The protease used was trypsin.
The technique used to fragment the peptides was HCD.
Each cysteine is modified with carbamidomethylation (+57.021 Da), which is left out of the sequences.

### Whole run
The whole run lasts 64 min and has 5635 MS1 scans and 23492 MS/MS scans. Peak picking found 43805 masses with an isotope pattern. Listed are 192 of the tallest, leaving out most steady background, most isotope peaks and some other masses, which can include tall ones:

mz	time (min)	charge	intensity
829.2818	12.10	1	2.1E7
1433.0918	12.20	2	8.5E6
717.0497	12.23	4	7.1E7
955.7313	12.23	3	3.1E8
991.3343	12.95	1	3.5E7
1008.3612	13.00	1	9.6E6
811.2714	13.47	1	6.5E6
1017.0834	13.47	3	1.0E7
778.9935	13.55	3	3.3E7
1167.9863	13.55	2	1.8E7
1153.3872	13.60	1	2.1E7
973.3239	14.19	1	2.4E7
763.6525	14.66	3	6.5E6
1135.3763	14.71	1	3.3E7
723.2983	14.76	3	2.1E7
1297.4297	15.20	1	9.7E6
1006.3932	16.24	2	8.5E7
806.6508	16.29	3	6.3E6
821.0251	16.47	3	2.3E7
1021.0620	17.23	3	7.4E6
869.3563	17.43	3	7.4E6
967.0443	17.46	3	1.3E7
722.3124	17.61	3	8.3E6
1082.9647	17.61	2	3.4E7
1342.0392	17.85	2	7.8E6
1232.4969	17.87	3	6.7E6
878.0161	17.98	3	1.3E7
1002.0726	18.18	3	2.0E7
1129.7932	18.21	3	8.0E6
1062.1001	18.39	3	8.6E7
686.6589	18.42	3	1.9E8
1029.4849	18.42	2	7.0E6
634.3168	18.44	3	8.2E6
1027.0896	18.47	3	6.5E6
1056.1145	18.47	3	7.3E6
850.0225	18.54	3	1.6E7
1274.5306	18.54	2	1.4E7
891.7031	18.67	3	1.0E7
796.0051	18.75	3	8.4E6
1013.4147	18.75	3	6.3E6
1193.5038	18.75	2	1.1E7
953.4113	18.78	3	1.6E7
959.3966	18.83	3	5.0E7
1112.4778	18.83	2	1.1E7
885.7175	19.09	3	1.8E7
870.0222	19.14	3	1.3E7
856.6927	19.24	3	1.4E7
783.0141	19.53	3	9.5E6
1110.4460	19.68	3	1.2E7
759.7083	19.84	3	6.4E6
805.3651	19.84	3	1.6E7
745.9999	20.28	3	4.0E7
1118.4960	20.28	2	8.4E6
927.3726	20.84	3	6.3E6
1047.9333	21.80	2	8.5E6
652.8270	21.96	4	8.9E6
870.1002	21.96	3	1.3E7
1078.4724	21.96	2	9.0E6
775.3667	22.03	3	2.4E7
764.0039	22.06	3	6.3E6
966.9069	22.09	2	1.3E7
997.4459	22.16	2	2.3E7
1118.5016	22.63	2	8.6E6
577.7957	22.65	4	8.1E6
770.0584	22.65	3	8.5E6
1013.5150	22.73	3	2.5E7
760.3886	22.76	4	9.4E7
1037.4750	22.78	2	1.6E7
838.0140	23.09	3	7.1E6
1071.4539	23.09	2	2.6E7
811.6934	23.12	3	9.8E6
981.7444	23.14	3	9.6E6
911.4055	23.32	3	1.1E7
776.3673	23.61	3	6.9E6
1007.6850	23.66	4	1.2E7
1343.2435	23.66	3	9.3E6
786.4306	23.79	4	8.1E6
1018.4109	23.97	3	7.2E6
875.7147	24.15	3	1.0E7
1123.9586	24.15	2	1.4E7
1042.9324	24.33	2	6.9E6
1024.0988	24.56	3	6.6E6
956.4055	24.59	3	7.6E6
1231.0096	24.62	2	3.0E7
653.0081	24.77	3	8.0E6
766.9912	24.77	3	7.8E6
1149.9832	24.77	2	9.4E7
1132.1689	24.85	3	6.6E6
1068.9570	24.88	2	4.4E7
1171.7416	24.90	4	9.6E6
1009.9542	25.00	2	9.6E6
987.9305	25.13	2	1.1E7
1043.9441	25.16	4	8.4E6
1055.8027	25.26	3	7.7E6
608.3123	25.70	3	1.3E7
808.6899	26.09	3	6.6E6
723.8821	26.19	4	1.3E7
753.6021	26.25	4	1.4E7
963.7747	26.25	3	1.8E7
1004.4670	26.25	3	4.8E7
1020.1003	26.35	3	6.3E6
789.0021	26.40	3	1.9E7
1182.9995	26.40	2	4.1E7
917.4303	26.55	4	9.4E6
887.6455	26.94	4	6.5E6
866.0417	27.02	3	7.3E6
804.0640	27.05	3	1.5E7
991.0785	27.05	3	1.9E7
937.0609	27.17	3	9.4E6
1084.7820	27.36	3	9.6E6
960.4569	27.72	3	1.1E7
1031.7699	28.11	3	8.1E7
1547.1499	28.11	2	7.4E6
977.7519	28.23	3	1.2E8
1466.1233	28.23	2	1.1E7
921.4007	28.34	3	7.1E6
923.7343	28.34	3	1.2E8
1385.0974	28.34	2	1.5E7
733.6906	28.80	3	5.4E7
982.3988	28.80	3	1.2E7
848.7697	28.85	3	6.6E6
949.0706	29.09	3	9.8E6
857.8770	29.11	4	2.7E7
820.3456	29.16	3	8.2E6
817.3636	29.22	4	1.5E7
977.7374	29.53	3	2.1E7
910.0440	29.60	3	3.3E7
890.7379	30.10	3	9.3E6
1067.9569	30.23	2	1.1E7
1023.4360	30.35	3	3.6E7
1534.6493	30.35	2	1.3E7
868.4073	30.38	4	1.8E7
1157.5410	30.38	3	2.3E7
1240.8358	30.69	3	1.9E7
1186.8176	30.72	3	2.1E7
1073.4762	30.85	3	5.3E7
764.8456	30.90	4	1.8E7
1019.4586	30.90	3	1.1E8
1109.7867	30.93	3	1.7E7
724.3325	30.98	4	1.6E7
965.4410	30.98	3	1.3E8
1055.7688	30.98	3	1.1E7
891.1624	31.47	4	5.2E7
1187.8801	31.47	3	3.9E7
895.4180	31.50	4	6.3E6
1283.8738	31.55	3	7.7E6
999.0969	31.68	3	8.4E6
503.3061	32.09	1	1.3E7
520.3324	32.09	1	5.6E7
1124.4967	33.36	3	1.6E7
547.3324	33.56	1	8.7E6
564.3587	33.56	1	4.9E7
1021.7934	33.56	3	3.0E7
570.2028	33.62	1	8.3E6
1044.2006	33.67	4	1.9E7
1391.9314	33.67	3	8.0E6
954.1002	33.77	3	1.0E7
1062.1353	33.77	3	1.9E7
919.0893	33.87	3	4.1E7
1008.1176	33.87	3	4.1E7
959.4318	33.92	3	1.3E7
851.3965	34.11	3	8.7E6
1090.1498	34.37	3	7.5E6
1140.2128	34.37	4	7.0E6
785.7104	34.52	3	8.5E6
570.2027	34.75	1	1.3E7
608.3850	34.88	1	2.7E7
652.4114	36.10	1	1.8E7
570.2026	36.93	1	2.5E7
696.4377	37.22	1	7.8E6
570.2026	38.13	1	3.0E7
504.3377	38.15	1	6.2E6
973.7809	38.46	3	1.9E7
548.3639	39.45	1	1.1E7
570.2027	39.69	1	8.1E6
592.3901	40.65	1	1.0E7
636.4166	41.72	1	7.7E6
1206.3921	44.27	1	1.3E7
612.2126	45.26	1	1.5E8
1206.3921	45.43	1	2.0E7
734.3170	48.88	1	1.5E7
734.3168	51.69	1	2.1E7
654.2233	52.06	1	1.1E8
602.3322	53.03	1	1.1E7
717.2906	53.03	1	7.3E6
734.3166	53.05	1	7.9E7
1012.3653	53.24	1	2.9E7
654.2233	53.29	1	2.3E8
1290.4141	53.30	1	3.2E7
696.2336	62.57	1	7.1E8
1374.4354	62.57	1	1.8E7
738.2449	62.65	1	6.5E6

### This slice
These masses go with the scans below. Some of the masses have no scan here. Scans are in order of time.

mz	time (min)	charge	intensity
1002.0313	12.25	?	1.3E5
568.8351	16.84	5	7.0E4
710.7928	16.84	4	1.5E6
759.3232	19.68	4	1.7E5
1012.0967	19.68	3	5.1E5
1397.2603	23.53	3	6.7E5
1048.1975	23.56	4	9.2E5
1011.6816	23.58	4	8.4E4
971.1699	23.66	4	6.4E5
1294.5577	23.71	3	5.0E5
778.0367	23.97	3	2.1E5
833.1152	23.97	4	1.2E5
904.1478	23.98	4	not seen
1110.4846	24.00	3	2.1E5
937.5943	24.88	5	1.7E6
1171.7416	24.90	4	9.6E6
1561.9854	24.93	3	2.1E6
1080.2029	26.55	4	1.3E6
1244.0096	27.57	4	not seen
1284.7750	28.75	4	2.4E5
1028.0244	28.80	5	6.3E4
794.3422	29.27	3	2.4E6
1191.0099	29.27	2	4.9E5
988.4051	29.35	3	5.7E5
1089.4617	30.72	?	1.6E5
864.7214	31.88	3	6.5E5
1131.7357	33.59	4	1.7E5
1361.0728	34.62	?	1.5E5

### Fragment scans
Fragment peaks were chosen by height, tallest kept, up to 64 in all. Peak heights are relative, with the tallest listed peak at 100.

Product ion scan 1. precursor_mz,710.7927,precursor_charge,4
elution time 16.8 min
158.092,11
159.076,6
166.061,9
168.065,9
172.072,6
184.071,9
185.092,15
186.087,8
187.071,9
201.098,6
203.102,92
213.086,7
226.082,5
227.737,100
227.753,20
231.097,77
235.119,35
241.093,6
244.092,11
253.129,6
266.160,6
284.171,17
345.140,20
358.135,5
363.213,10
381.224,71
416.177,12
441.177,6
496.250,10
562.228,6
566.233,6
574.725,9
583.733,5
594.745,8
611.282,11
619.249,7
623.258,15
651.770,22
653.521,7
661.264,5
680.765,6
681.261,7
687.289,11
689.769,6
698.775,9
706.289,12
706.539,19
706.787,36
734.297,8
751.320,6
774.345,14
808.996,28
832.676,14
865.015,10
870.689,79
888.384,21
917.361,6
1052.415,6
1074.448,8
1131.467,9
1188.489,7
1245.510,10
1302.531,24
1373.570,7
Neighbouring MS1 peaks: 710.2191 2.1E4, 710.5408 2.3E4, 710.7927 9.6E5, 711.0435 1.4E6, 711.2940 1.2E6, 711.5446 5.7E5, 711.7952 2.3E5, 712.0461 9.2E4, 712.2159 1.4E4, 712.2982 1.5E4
Fragment assignments: y2+ +HK (284.171) | y3+ +P (381.224) | y4+ +D (496.250) | y5+ +D (611.282) | y6+ +Y (774.345) | y7+ +N (888.384) | y9+ +GE (1074.448) | y10+ +G (1131.467) | y10++ (566.233) | y11+ +G (1188.489) | y11++ (594.745) | y12+ +G (1245.510) | y12++ (623.258) | y13+ +G (1302.531) | y13++ (651.770) | y14+ +A (1373.570) | y14++ (687.289) | y16++ +GA (751.320) | y28+++ (808.996) | y29+++ +A (832.676) | y30+++ +N (870.689) | b2+ +TE (231.097) | b3+ +N (345.140) | b4+ +A (416.177) | b17++ (698.775) | b18++ +A (734.297) | y2-H2O+ (266.160) | y3-H2O+ (363.213) | b2-H2O+ (213.086) | b16-H2O++ (661.264) | b17-H2O++ (689.769) | a2+ (203.102) | precursor-H2O++++ (706.289) | precursor-NH3++++ (706.539) | internal-NA-CO (158.092) | internal-GE-CO (159.076) | internal-GGG (172.072) | internal-NA (186.087) | internal-GE (187.071) | internal-EN-H2O (226.082) | internal-PH (235.119) | internal-EN (244.092) | internal-NAGD (358.135) | precursor-NH3++++ isotope (706.787)
Ranking:
#1 TENAGDQHGGGGGGGSGAAGGGGGENYDDPHK (confidence 0.99)

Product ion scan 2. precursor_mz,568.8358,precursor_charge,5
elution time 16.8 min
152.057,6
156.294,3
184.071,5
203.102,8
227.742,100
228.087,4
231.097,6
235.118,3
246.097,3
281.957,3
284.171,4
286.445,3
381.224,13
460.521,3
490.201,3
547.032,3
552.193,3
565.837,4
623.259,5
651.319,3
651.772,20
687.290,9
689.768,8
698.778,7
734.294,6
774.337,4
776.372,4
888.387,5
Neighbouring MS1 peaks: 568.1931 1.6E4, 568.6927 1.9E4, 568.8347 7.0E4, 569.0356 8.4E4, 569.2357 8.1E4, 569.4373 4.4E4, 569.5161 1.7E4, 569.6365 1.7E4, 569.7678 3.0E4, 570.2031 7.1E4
Same neutral mass as scan 1, at another charge and at about the same time. The peaks in common include scan 1's b18++, y2+, y3+, y6+, y7+, y12++, y13++ and y14++.
Fragment assignments: y2+ +HK (284.171) | y3+ +P (381.224) | y6+ +YDD (774.337) | y7+ +N (888.387) | y12++ (623.259) | y13++ +G (651.772) | y14++ +A (687.290) | b2+ +TE (231.097) | b17++ (698.778) | b18++ +A (734.294) | b17-H2O++ (689.768) | a2+ (203.102)
Ranking:
#1 TENAGDQHGGGGGGGSGAAGGGGGENYDDPHK (confidence 0.90)

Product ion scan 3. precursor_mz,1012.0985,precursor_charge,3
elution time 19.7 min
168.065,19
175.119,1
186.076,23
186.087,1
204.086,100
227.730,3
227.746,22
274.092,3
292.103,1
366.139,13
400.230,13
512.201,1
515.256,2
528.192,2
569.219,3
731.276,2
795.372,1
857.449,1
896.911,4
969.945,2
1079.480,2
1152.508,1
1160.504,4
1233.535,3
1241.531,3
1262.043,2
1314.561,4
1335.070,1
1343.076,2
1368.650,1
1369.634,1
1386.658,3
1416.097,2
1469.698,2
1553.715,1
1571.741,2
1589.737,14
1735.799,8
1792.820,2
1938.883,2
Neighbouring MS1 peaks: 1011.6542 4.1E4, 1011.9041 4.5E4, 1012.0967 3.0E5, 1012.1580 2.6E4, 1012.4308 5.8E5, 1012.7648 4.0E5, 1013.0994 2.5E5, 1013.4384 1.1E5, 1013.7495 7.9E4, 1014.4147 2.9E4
Fragment assignments: y1+ +R (175.119) | y4+ +GPA (400.230) | y5+ +D (515.256) | y8+ +TQL (857.449) | ox HexNAc-2H2O (168.065) | ox HexNAc-H2O (186.076) | ox HexNAc (204.086) | ox HexHexNAc (366.139) | ox HexHexNAcFuc (512.201) | ox Hex2HexNAc (528.192) | Y1++ (795.372) | Y2++ (896.911) | Y2+Fuc++ (969.945) | Y0+ (1386.658) | Y1+ (1589.737) | Y1+Fuc+ (1735.799) | Y2+ (1792.820) | Y2+Fuc+ (1938.883) | internal-NA (186.087)
Ranking:
#1 EQSNATQLDGPAR plus an N-glycan near 1648 Da; its composition is open (confidence 0.90)

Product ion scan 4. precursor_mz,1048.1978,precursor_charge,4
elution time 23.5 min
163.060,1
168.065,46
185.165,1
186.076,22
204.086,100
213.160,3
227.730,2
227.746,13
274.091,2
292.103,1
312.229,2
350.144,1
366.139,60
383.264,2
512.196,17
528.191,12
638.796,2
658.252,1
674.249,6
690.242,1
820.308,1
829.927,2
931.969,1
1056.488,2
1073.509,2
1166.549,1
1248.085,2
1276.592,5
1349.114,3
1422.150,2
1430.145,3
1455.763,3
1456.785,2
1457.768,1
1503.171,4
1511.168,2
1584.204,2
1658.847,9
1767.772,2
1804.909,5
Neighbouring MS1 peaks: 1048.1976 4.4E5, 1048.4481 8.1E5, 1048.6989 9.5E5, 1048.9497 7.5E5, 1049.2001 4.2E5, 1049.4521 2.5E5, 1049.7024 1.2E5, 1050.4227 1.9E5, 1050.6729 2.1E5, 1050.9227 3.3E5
Fragment assignments: y10+ (1073.509) | b2+ +VL (213.160) | b3+ +V (312.229) | b4+ +A (383.264) | y10-NH3+ (1056.488) | a2+ (185.165) | ox HexNAc-2H2O (168.065) | ox HexNAc-H2O (186.076) | ox HexNAc (204.086) | ox NeuAc-H2O (274.091) | ox NeuAc (292.103) | ox HexHexNAc (366.139) | ox HexHexNAcFuc (512.196) | ox Hex2HexNAc (528.191) | Y1++ (829.927) | Y0+ (1455.763) | Y1+ (1658.847) | Y1+Fuc+ (1804.909)
Ranking:
#1 VLVAPPSEEANTTK plus an N-glycan near 2733 Da; its composition is open, taking the precursor as the M+1 isotope peak (confidence 0.90)

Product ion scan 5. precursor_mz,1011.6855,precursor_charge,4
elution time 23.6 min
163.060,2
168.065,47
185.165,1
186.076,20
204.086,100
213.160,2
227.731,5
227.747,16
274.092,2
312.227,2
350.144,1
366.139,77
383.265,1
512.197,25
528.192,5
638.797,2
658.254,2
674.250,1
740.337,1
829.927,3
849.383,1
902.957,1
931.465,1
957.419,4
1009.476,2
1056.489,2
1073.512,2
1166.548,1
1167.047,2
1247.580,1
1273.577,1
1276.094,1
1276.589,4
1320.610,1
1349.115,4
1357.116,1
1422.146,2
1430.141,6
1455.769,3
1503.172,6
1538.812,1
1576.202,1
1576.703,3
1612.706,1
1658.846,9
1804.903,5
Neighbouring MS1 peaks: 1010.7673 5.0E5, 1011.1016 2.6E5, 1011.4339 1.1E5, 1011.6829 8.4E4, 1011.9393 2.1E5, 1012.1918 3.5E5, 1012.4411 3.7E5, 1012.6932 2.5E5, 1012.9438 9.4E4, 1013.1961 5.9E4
Fragment assignments: y10+ (1073.512) | b2+ +VL (213.160) | b3+ +V (312.227) | b4+ +A (383.265) | y10-NH3+ (1056.489) | a2+ (185.165) | ox HexNAc-2H2O (168.065) | ox HexNAc-H2O (186.076) | ox HexNAc (204.086) | ox HexHexNAc (366.139) | ox HexHexNAcFuc (512.197) | ox Hex2HexNAc (528.192) | Y1++ (829.927) | Y1+Fuc++ (902.957) | Y2++ (931.465) | Y0+ (1455.769) | Y1+ (1658.846) | Y1+Fuc+ (1804.903)
Ranking:
#1 VLVAPPSEEANTTK, glycosylated (about 2588 Da of glycan, composition uncertain) (confidence 0.90)

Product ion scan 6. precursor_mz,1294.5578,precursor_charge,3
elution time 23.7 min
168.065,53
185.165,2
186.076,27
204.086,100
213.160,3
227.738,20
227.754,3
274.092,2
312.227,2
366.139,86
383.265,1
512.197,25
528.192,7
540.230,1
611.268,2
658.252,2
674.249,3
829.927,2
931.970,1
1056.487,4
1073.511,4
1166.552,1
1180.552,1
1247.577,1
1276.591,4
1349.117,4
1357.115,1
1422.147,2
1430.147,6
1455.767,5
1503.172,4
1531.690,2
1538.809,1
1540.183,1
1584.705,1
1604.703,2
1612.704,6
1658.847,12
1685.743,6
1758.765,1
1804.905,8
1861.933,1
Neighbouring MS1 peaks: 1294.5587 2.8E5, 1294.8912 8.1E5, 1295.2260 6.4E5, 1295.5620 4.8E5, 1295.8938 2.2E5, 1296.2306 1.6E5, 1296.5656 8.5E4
Fragment assignments: y10+ (1073.511) | b2+ +VL (213.160) | b3+ +V (312.227) | b4+ +A (383.265) | y10-NH3+ (1056.487) | a2+ (185.165) | ox HexNAc-2H2O (168.065) | ox HexNAc-H2O (186.076) | ox HexNAc (204.086) | ox HexHexNAc (366.139) | ox HexHexNAcFuc (512.197) | ox Hex2HexNAc (528.192) | Y1++ (829.927) | Y0+ (1455.767) | Y1+ (1658.847) | Y1+Fuc+ (1804.905) | Y2+ (1861.933) | internal-PPSEE (540.230) | internal-PPSEEA (611.268)
Ranking:
#1 VLVAPPSEEANTTK with an N-glycan of about 2426 Da, composition not settled (confidence 0.90)

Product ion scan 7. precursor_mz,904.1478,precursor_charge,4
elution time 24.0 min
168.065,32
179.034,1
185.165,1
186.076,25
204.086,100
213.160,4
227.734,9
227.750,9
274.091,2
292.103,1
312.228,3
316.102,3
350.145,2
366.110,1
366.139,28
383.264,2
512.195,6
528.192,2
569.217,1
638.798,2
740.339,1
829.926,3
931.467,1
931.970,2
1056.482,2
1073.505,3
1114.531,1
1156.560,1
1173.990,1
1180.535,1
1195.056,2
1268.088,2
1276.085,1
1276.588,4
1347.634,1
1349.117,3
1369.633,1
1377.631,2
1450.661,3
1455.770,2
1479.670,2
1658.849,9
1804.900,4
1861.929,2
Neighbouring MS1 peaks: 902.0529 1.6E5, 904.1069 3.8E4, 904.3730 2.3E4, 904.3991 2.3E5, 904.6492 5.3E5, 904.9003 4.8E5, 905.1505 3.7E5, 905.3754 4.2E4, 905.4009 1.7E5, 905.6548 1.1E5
Fragment assignments: y10+ (1073.505) | b2+ +VL (213.160) | b3+ +V (312.228) | b4+ +A (383.264) | y10-NH3+ (1056.482) | a2+ (185.165) | ox HexNAc-2H2O (168.065) | ox HexNAc-H2O (186.076) | ox HexNAc (204.086) | ox NeuAc-H2O (274.091) | ox NeuAc (292.103) | ox HexHexNAc (366.139) | ox Hex2HexNAc (528.192) | Y1++ (829.926) | Y2++ (931.467) | Y0+ (1455.770) | Y1+ (1658.849) | Y2+ (1861.929) | Y2++ isotope (931.970)
Ranking:
#1 VLVAPPSEEANTTK, glycosylated (about 2158 Da of glycan, composition uncertain) (confidence 0.90)

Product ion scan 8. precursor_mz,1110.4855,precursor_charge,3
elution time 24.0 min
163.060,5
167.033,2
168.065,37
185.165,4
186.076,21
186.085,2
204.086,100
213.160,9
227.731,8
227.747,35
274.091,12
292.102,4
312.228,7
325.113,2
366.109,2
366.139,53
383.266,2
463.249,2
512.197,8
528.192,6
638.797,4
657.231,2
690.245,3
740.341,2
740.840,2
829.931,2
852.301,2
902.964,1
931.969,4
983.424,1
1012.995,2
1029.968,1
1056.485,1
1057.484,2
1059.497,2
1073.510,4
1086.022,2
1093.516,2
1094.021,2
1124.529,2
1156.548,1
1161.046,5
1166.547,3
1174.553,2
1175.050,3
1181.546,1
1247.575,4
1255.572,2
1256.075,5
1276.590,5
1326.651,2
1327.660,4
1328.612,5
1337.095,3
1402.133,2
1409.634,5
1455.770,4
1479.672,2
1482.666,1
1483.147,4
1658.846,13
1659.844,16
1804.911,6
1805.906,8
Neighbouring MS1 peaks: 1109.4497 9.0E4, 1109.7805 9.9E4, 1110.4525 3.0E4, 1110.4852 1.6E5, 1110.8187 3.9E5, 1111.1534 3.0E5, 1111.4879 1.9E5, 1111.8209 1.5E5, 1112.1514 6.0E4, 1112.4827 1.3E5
Fragment assignments: y4+ (463.249) | y10+ (1073.510) | b2+ +VL (213.160) | b3+ +V (312.228) | b4+ +A (383.266) | y10-NH3+ (1056.485) | a2+ (185.165) | ox HexNAc-2H2O (168.065) | ox HexNAc-H2O (186.076) | ox HexNAc (204.086) | ox HexHexNAc (366.139) | ox HexHexNAcFuc (512.197) | ox Hex2HexNAc (528.192) | Y1++ (829.931) | Y1+Fuc++ (902.964) | Y4++ (1093.516) | Y5++ (1174.553) | Y0+ (1455.770) | Y1+ (1658.846) | Y1+Fuc+ (1804.911) | internal-AN (186.085) | y10-NH3+ isotope (1057.484) | Y4++ isotope (1094.021) | Y5++ isotope (1175.050) | Y1+ isotope (1659.844) | Y1+Fuc+ isotope (1805.906)
Ranking:
#1 VLVAPPSEEANTTK with an N-glycan of about 1874 Da, composition not settled (confidence 0.90)

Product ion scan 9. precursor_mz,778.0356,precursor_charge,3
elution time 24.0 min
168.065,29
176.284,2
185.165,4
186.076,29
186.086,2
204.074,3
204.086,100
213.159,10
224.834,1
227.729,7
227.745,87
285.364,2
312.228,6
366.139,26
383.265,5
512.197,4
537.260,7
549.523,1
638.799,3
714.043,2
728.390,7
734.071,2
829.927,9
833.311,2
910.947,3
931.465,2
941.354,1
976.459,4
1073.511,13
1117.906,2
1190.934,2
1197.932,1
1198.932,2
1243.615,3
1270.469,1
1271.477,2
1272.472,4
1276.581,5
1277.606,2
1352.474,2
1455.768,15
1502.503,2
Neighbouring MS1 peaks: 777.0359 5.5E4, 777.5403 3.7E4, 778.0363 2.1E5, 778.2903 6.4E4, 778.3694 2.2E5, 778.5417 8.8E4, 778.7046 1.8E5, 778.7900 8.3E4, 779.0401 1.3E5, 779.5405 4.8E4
Fragment assignments: y9+ (976.459) | y10+ +P (1073.511) | y10++ (537.260) | y12+ +VA (1243.615) | b2+ +VL (213.159) | b3+ +V (312.228) | b4+ +A (383.265) | a2+ (185.165) | ox HexNAc-2H2O (168.065) | ox HexNAc-H2O (186.076) | ox HexNAc (204.086) | ox HexHexNAc (366.139) | ox HexHexNAcFuc (512.197) | Y0++ (728.390) | Y1++ (829.927) | Y2++ (931.465) | Y0+ (1455.768) | internal-AN (186.086)
Ranking:
#1 VLVAPPSEEAN[Glycan:HexNAc2Hex2Fuc1]TTK (confidence 0.90)

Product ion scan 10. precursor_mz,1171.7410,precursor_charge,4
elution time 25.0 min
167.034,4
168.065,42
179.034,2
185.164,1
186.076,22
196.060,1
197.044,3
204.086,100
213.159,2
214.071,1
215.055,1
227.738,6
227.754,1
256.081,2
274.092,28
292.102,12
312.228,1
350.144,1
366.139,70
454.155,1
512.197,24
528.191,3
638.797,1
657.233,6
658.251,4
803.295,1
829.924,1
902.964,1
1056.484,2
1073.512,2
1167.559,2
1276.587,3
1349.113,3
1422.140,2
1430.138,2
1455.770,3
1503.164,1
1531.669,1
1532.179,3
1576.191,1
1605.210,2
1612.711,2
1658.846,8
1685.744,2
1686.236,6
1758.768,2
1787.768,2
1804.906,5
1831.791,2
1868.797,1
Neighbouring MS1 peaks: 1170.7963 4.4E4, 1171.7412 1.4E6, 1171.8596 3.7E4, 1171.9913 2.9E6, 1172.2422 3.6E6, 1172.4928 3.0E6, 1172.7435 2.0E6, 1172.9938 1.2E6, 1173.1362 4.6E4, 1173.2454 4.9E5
Fragment assignments: y10+ (1073.512) | b2+ +VL (213.159) | b3+ +V (312.228) | y10-NH3+ (1056.484) | a2+ (185.164) | ox HexNAc-2H2O (168.065) | ox HexNAc-H2O (186.076) | ox HexNAc (204.086) | ox NeuAc-H2O (274.092) | ox NeuAc (292.102) | ox HexHexNAc (366.139) | ox HexHexNAcFuc (512.197) | ox Hex2HexNAc (528.191) | ox HexHexNAcNeuAc (657.233) | Y1++ (829.924) | Y1+Fuc++ (902.964) | Y0+ (1455.770) | Y1+ (1658.846) | Y1+Fuc+ (1804.906)
Ranking:
#1 VLVAPPSEEANTTK plus an N-glycan near 3227 Da; its composition is open, taking the precursor as the M+1 isotope peak (confidence 0.90)

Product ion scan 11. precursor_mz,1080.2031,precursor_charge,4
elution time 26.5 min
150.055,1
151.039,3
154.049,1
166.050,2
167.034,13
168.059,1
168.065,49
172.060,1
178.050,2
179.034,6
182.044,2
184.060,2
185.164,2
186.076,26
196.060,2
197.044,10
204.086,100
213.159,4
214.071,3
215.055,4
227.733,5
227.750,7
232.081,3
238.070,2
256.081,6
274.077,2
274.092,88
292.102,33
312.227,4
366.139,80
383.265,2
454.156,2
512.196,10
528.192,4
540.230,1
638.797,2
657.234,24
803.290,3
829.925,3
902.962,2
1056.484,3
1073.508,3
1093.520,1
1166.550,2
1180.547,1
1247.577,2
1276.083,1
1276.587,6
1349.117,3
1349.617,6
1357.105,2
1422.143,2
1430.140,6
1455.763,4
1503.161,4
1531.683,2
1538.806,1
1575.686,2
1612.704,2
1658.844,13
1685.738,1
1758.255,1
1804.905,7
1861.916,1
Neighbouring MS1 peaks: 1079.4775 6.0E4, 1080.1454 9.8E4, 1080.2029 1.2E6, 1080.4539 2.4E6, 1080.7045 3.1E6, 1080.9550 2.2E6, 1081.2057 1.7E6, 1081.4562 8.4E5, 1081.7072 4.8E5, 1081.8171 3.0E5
Fragment assignments: y10+ (1073.508) | b2+ +VL (213.159) | b3+ +V (312.227) | b4+ +A (383.265) | y10-NH3+ (1056.484) | a2+ (185.164) | ox HexNAc-2H2O (168.065) | ox HexNAc-H2O (186.076) | ox HexNAc (204.086) | ox NeuAc-H2O (274.092) | ox NeuAc (292.102) | ox HexHexNAc (366.139) | ox HexHexNAcFuc (512.196) | ox Hex2HexNAc (528.192) | ox HexHexNAcNeuAc (657.234) | Y1++ (829.925) | Y1+Fuc++ (902.962) | Y4++ (1093.520) | Y0+ (1455.763) | Y1+ (1658.844) | Y1+Fuc+ (1804.905) | Y2+ (1861.916) | internal-PPSEE (540.230)
Ranking:
#1 VLVAPPSEEANTTK carrying about 2862 Da of N-glycan of unsettled composition (confidence 0.90)

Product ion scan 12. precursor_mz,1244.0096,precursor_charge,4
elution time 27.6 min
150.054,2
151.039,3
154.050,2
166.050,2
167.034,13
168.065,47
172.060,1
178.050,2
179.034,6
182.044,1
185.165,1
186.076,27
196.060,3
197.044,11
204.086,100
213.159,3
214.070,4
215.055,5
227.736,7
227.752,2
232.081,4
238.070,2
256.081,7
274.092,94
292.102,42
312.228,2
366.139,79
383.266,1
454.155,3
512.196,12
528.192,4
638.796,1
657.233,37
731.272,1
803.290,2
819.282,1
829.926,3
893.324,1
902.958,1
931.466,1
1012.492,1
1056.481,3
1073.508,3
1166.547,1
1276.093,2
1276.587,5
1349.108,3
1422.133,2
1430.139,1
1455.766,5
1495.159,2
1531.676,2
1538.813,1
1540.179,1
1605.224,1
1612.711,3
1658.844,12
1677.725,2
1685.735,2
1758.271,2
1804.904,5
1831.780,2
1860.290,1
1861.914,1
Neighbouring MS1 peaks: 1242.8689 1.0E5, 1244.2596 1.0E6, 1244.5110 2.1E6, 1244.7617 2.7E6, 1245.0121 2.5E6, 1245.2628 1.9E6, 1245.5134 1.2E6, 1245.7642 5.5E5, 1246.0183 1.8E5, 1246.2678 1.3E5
Fragment assignments: y10+ (1073.508) | b2+ +VL (213.159) | b3+ +V (312.228) | b4+ +A (383.266) | y10-NH3+ (1056.481) | a2+ (185.165) | ox HexNAc-2H2O (168.065) | ox HexNAc-H2O (186.076) | ox HexNAc (204.086) | ox NeuAc-H2O (274.092) | ox NeuAc (292.102) | ox HexHexNAc (366.139) | ox Hex2HexNAc (528.192) | ox HexHexNAcNeuAc (657.233) | Y1++ (829.926) | Y2++ (931.466) | Y3++ (1012.492) | Y0+ (1455.766) | Y1+ (1658.844) | Y2+ (1861.914)
Ranking:
#1 VLVAPPSEEANTTK plus an N-glycan near 3517 Da; its composition is open (confidence 0.90)

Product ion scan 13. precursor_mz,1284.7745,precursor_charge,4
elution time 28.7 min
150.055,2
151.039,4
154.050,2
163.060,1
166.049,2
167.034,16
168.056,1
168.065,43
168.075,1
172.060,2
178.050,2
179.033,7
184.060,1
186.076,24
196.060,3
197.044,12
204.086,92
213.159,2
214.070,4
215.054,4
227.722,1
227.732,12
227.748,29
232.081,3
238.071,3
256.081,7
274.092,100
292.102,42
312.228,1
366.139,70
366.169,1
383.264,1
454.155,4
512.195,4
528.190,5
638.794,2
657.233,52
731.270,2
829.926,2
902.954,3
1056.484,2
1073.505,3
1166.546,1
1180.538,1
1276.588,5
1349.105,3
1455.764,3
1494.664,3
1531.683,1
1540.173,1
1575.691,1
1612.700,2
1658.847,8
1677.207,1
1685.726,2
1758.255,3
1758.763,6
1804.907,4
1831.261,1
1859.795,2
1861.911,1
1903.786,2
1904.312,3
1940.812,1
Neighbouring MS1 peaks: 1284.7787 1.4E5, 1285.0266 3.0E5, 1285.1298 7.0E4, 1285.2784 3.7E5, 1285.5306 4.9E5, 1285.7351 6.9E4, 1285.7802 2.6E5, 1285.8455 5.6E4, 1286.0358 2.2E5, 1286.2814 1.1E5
Fragment assignments: y10+ (1073.505) | b2+ +VL (213.159) | b3+ +V (312.228) | b4+ +A (383.264) | y10-NH3+ (1056.484) | ox HexNAc-2H2O (168.065) | ox HexNAc-H2O (186.076) | ox HexNAc (204.086) | ox NeuAc-H2O (274.092) | ox NeuAc (292.102) | ox HexHexNAc (366.139) | ox HexHexNAcFuc (512.195) | ox Hex2HexNAc (528.190) | ox HexHexNAcNeuAc (657.233) | Y1++ (829.926) | Y1+Fuc++ (902.954) | Y0+ (1455.764) | Y1+ (1658.847) | Y1+Fuc+ (1804.907) | Y2+ (1861.911)
Ranking:
#1 VLVAPPSEEANTTK carrying about 3680 Da of N-glycan of unsettled composition (confidence 0.90)

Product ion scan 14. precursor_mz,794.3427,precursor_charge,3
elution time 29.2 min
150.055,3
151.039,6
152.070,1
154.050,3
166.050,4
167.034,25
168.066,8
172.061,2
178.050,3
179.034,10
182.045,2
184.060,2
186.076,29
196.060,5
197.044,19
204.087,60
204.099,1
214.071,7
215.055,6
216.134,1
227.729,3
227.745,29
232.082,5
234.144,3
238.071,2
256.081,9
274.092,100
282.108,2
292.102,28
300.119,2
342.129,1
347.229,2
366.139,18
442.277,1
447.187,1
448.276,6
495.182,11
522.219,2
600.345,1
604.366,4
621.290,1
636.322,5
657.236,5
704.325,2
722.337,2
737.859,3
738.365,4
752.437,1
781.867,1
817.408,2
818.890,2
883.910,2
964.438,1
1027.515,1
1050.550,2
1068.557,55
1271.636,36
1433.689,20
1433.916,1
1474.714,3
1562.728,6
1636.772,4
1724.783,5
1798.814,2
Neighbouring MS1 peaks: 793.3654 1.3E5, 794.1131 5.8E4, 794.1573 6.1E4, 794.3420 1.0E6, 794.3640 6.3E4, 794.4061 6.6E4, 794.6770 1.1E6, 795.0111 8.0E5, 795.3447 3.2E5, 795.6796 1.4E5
Fragment assignments: y2+ +SK (234.144) | y3+ +L (347.229) | y4+ +T (448.276) | y6+ +GV (604.366) | b5+ (522.219) | b6+ +V (621.290) | b7+ +T (722.337) | y2-H2O+ (216.134) | b3-H2O+ (300.119) | b4-H2O+ (447.187) | b7-H2O+ (704.325) | b8-H2O+ (817.408) | ox HexNAc-2H2O (168.066) | ox HexNAc-H2O (186.076) | ox HexNAc (204.087) | ox NeuAc-H2O (274.092) | ox NeuAc (292.102) | ox HexHexNAc (366.139) | Y1++ (636.322) | ox HexHexNAcNeuAc (657.236) | Y0+ (1068.557) | Y1+ (1271.636)
Ranking:
#1 DTTFGVTLSK with O-linked sugar of composition HexNAc2Hex2NeuAc2 (+1312.455 Da); the site is not settled (confidence 0.90)

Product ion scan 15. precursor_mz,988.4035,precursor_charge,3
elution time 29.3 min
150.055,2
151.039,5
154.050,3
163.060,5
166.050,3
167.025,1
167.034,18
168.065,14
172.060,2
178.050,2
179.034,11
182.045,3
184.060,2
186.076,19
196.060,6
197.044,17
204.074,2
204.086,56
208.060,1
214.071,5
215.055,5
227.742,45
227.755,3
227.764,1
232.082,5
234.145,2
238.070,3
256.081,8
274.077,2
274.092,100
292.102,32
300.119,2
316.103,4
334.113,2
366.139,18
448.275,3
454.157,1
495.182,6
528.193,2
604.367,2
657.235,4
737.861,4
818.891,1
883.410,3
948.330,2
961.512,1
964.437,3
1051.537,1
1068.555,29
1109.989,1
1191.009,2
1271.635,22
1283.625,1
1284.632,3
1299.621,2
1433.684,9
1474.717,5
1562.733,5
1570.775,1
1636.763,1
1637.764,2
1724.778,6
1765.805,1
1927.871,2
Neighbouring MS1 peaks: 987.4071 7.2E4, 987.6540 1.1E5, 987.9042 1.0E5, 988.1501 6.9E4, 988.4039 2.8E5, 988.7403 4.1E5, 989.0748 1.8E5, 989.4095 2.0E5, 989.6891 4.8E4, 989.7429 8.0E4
Fragment assignments: none made
Ranking: unassigned

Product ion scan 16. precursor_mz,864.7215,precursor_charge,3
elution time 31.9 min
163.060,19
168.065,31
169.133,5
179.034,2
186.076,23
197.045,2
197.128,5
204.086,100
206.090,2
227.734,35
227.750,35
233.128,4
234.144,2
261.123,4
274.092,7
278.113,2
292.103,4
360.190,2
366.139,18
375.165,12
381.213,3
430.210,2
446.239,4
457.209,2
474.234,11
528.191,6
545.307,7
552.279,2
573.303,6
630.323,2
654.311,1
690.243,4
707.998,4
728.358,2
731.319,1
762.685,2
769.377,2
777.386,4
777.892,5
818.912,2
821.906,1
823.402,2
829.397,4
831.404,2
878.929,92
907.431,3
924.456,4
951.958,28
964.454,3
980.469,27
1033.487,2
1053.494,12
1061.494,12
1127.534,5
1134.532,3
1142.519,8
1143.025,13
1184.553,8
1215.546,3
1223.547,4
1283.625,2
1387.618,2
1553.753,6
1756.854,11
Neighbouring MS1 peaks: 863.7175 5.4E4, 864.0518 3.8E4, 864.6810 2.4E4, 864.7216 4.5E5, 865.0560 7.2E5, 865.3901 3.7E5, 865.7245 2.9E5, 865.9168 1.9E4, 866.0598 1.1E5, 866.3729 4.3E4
Fragment assignments: y2+ +SK (234.144) | y3+ +F (381.213) | y5+ +GN (552.279) | y9+ (924.456) | b2+ +VP (197.128) | b3+ +Y (360.190) | b4+ +N (474.234) | b5+ +V (573.303) | b6+ +G (630.323) | y9-NH3+ (907.431) | y10-NH3+ (964.454) | b4-NH3+ (457.209) | a2+ (169.133) | a4+ (446.239) | a5+ (545.307) | ox HexNAc-2H2O (168.065) | ox HexNAc-H2O (186.076) | ox HexNAc (204.086) | ox HexHexNAc (366.139) | ox Hex2HexNAc (528.191) | Y3+++ (707.998) | Y0++ (777.386) | Y1++ (878.929) | Y1+Fuc++ (951.958) | Y2++ (980.469) | Y2+Fuc++ (1053.494) | Y3++ (1061.494) | Y4++ (1142.519) | Y5++ (1223.547) | Y1+ (1756.854) | internal-PY-CO (233.128) | internal-PY (261.123) | internal-YN (278.113) | internal-PYN (375.165) | internal-PGFAG (430.210) | Y0++ isotope (777.892) | Y4++ isotope (1143.025)
Ranking:
#1 VPYNVGPGFAGNFSK, glycosylated (about 1038 Da of glycan, composition uncertain) (confidence 0.90)

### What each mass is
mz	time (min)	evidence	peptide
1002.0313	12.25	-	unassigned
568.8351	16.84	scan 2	TENAGDQHGGGGGGGSGAAGGGGGENYDDPHK
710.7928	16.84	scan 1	TENAGDQHGGGGGGGSGAAGGGGGENYDDPHK
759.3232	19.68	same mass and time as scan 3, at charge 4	EQSNATQLDGPAR, glycosylated (about 1648 Da of glycan, composition uncertain)
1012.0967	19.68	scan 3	EQSNATQLDGPAR plus an N-glycan near 1648 Da; its composition is open
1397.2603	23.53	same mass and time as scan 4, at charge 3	VLVAPPSEEANTTK plus an N-glycan near 2733 Da; its composition is open, taking the precursor as the M+1 isotope peak
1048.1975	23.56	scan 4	VLVAPPSEEANTTK plus an N-glycan near 2733 Da; its composition is open, taking the precursor as the M+1 isotope peak
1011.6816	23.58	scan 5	VLVAPPSEEANTTK carrying about 2588 Da of N-glycan of unsettled composition
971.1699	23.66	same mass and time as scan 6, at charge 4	VLVAPPSEEANTTK with an N-glycan of about 2426 Da, composition not settled
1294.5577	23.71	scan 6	VLVAPPSEEANTTK with an N-glycan of about 2426 Da, composition not settled
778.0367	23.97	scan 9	VLVAPPSEEAN[Glycan:HexNAc2Hex2Fuc1]TTK
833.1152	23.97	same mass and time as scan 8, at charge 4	VLVAPPSEEANTTK plus an N-glycan near 1874 Da; its composition is open
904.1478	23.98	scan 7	VLVAPPSEEANTTK plus an N-glycan near 2158 Da; its composition is open
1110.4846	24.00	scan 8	VLVAPPSEEANTTK carrying about 1874 Da of N-glycan of unsettled composition
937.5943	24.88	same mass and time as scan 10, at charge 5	VLVAPPSEEANTTK, glycosylated (about 3227 Da of glycan, composition uncertain), taking the precursor as the M+1 isotope peak
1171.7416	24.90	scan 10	VLVAPPSEEANTTK, glycosylated (about 3227 Da of glycan, composition uncertain), taking the precursor as the M+1 isotope peak
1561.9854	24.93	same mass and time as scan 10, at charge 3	VLVAPPSEEANTTK, glycosylated (about 3227 Da of glycan, composition uncertain), taking the precursor as the M+1 isotope peak
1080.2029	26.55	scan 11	VLVAPPSEEANTTK carrying about 2862 Da of N-glycan of unsettled composition
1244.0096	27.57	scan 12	VLVAPPSEEANTTK carrying about 3517 Da of N-glycan of unsettled composition
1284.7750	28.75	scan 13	VLVAPPSEEANTTK carrying about 3680 Da of N-glycan of unsettled composition
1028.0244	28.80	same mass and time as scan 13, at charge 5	VLVAPPSEEANTTK plus an N-glycan near 3680 Da; its composition is open
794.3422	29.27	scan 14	DTTFGVTLSK with O-linked sugar of composition HexNAc2Hex2NeuAc2 (+1312.455 Da) (unlocalised)
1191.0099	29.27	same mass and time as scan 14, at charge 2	DTTFGVTLSK with O-linked sugar of composition HexNAc2Hex2NeuAc2 (+1312.455 Da) (unlocalised)
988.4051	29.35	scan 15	unassigned
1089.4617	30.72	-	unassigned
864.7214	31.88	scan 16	VPYNVGPGFAGNFSK carrying about 1038 Da of N-glycan of unsettled composition
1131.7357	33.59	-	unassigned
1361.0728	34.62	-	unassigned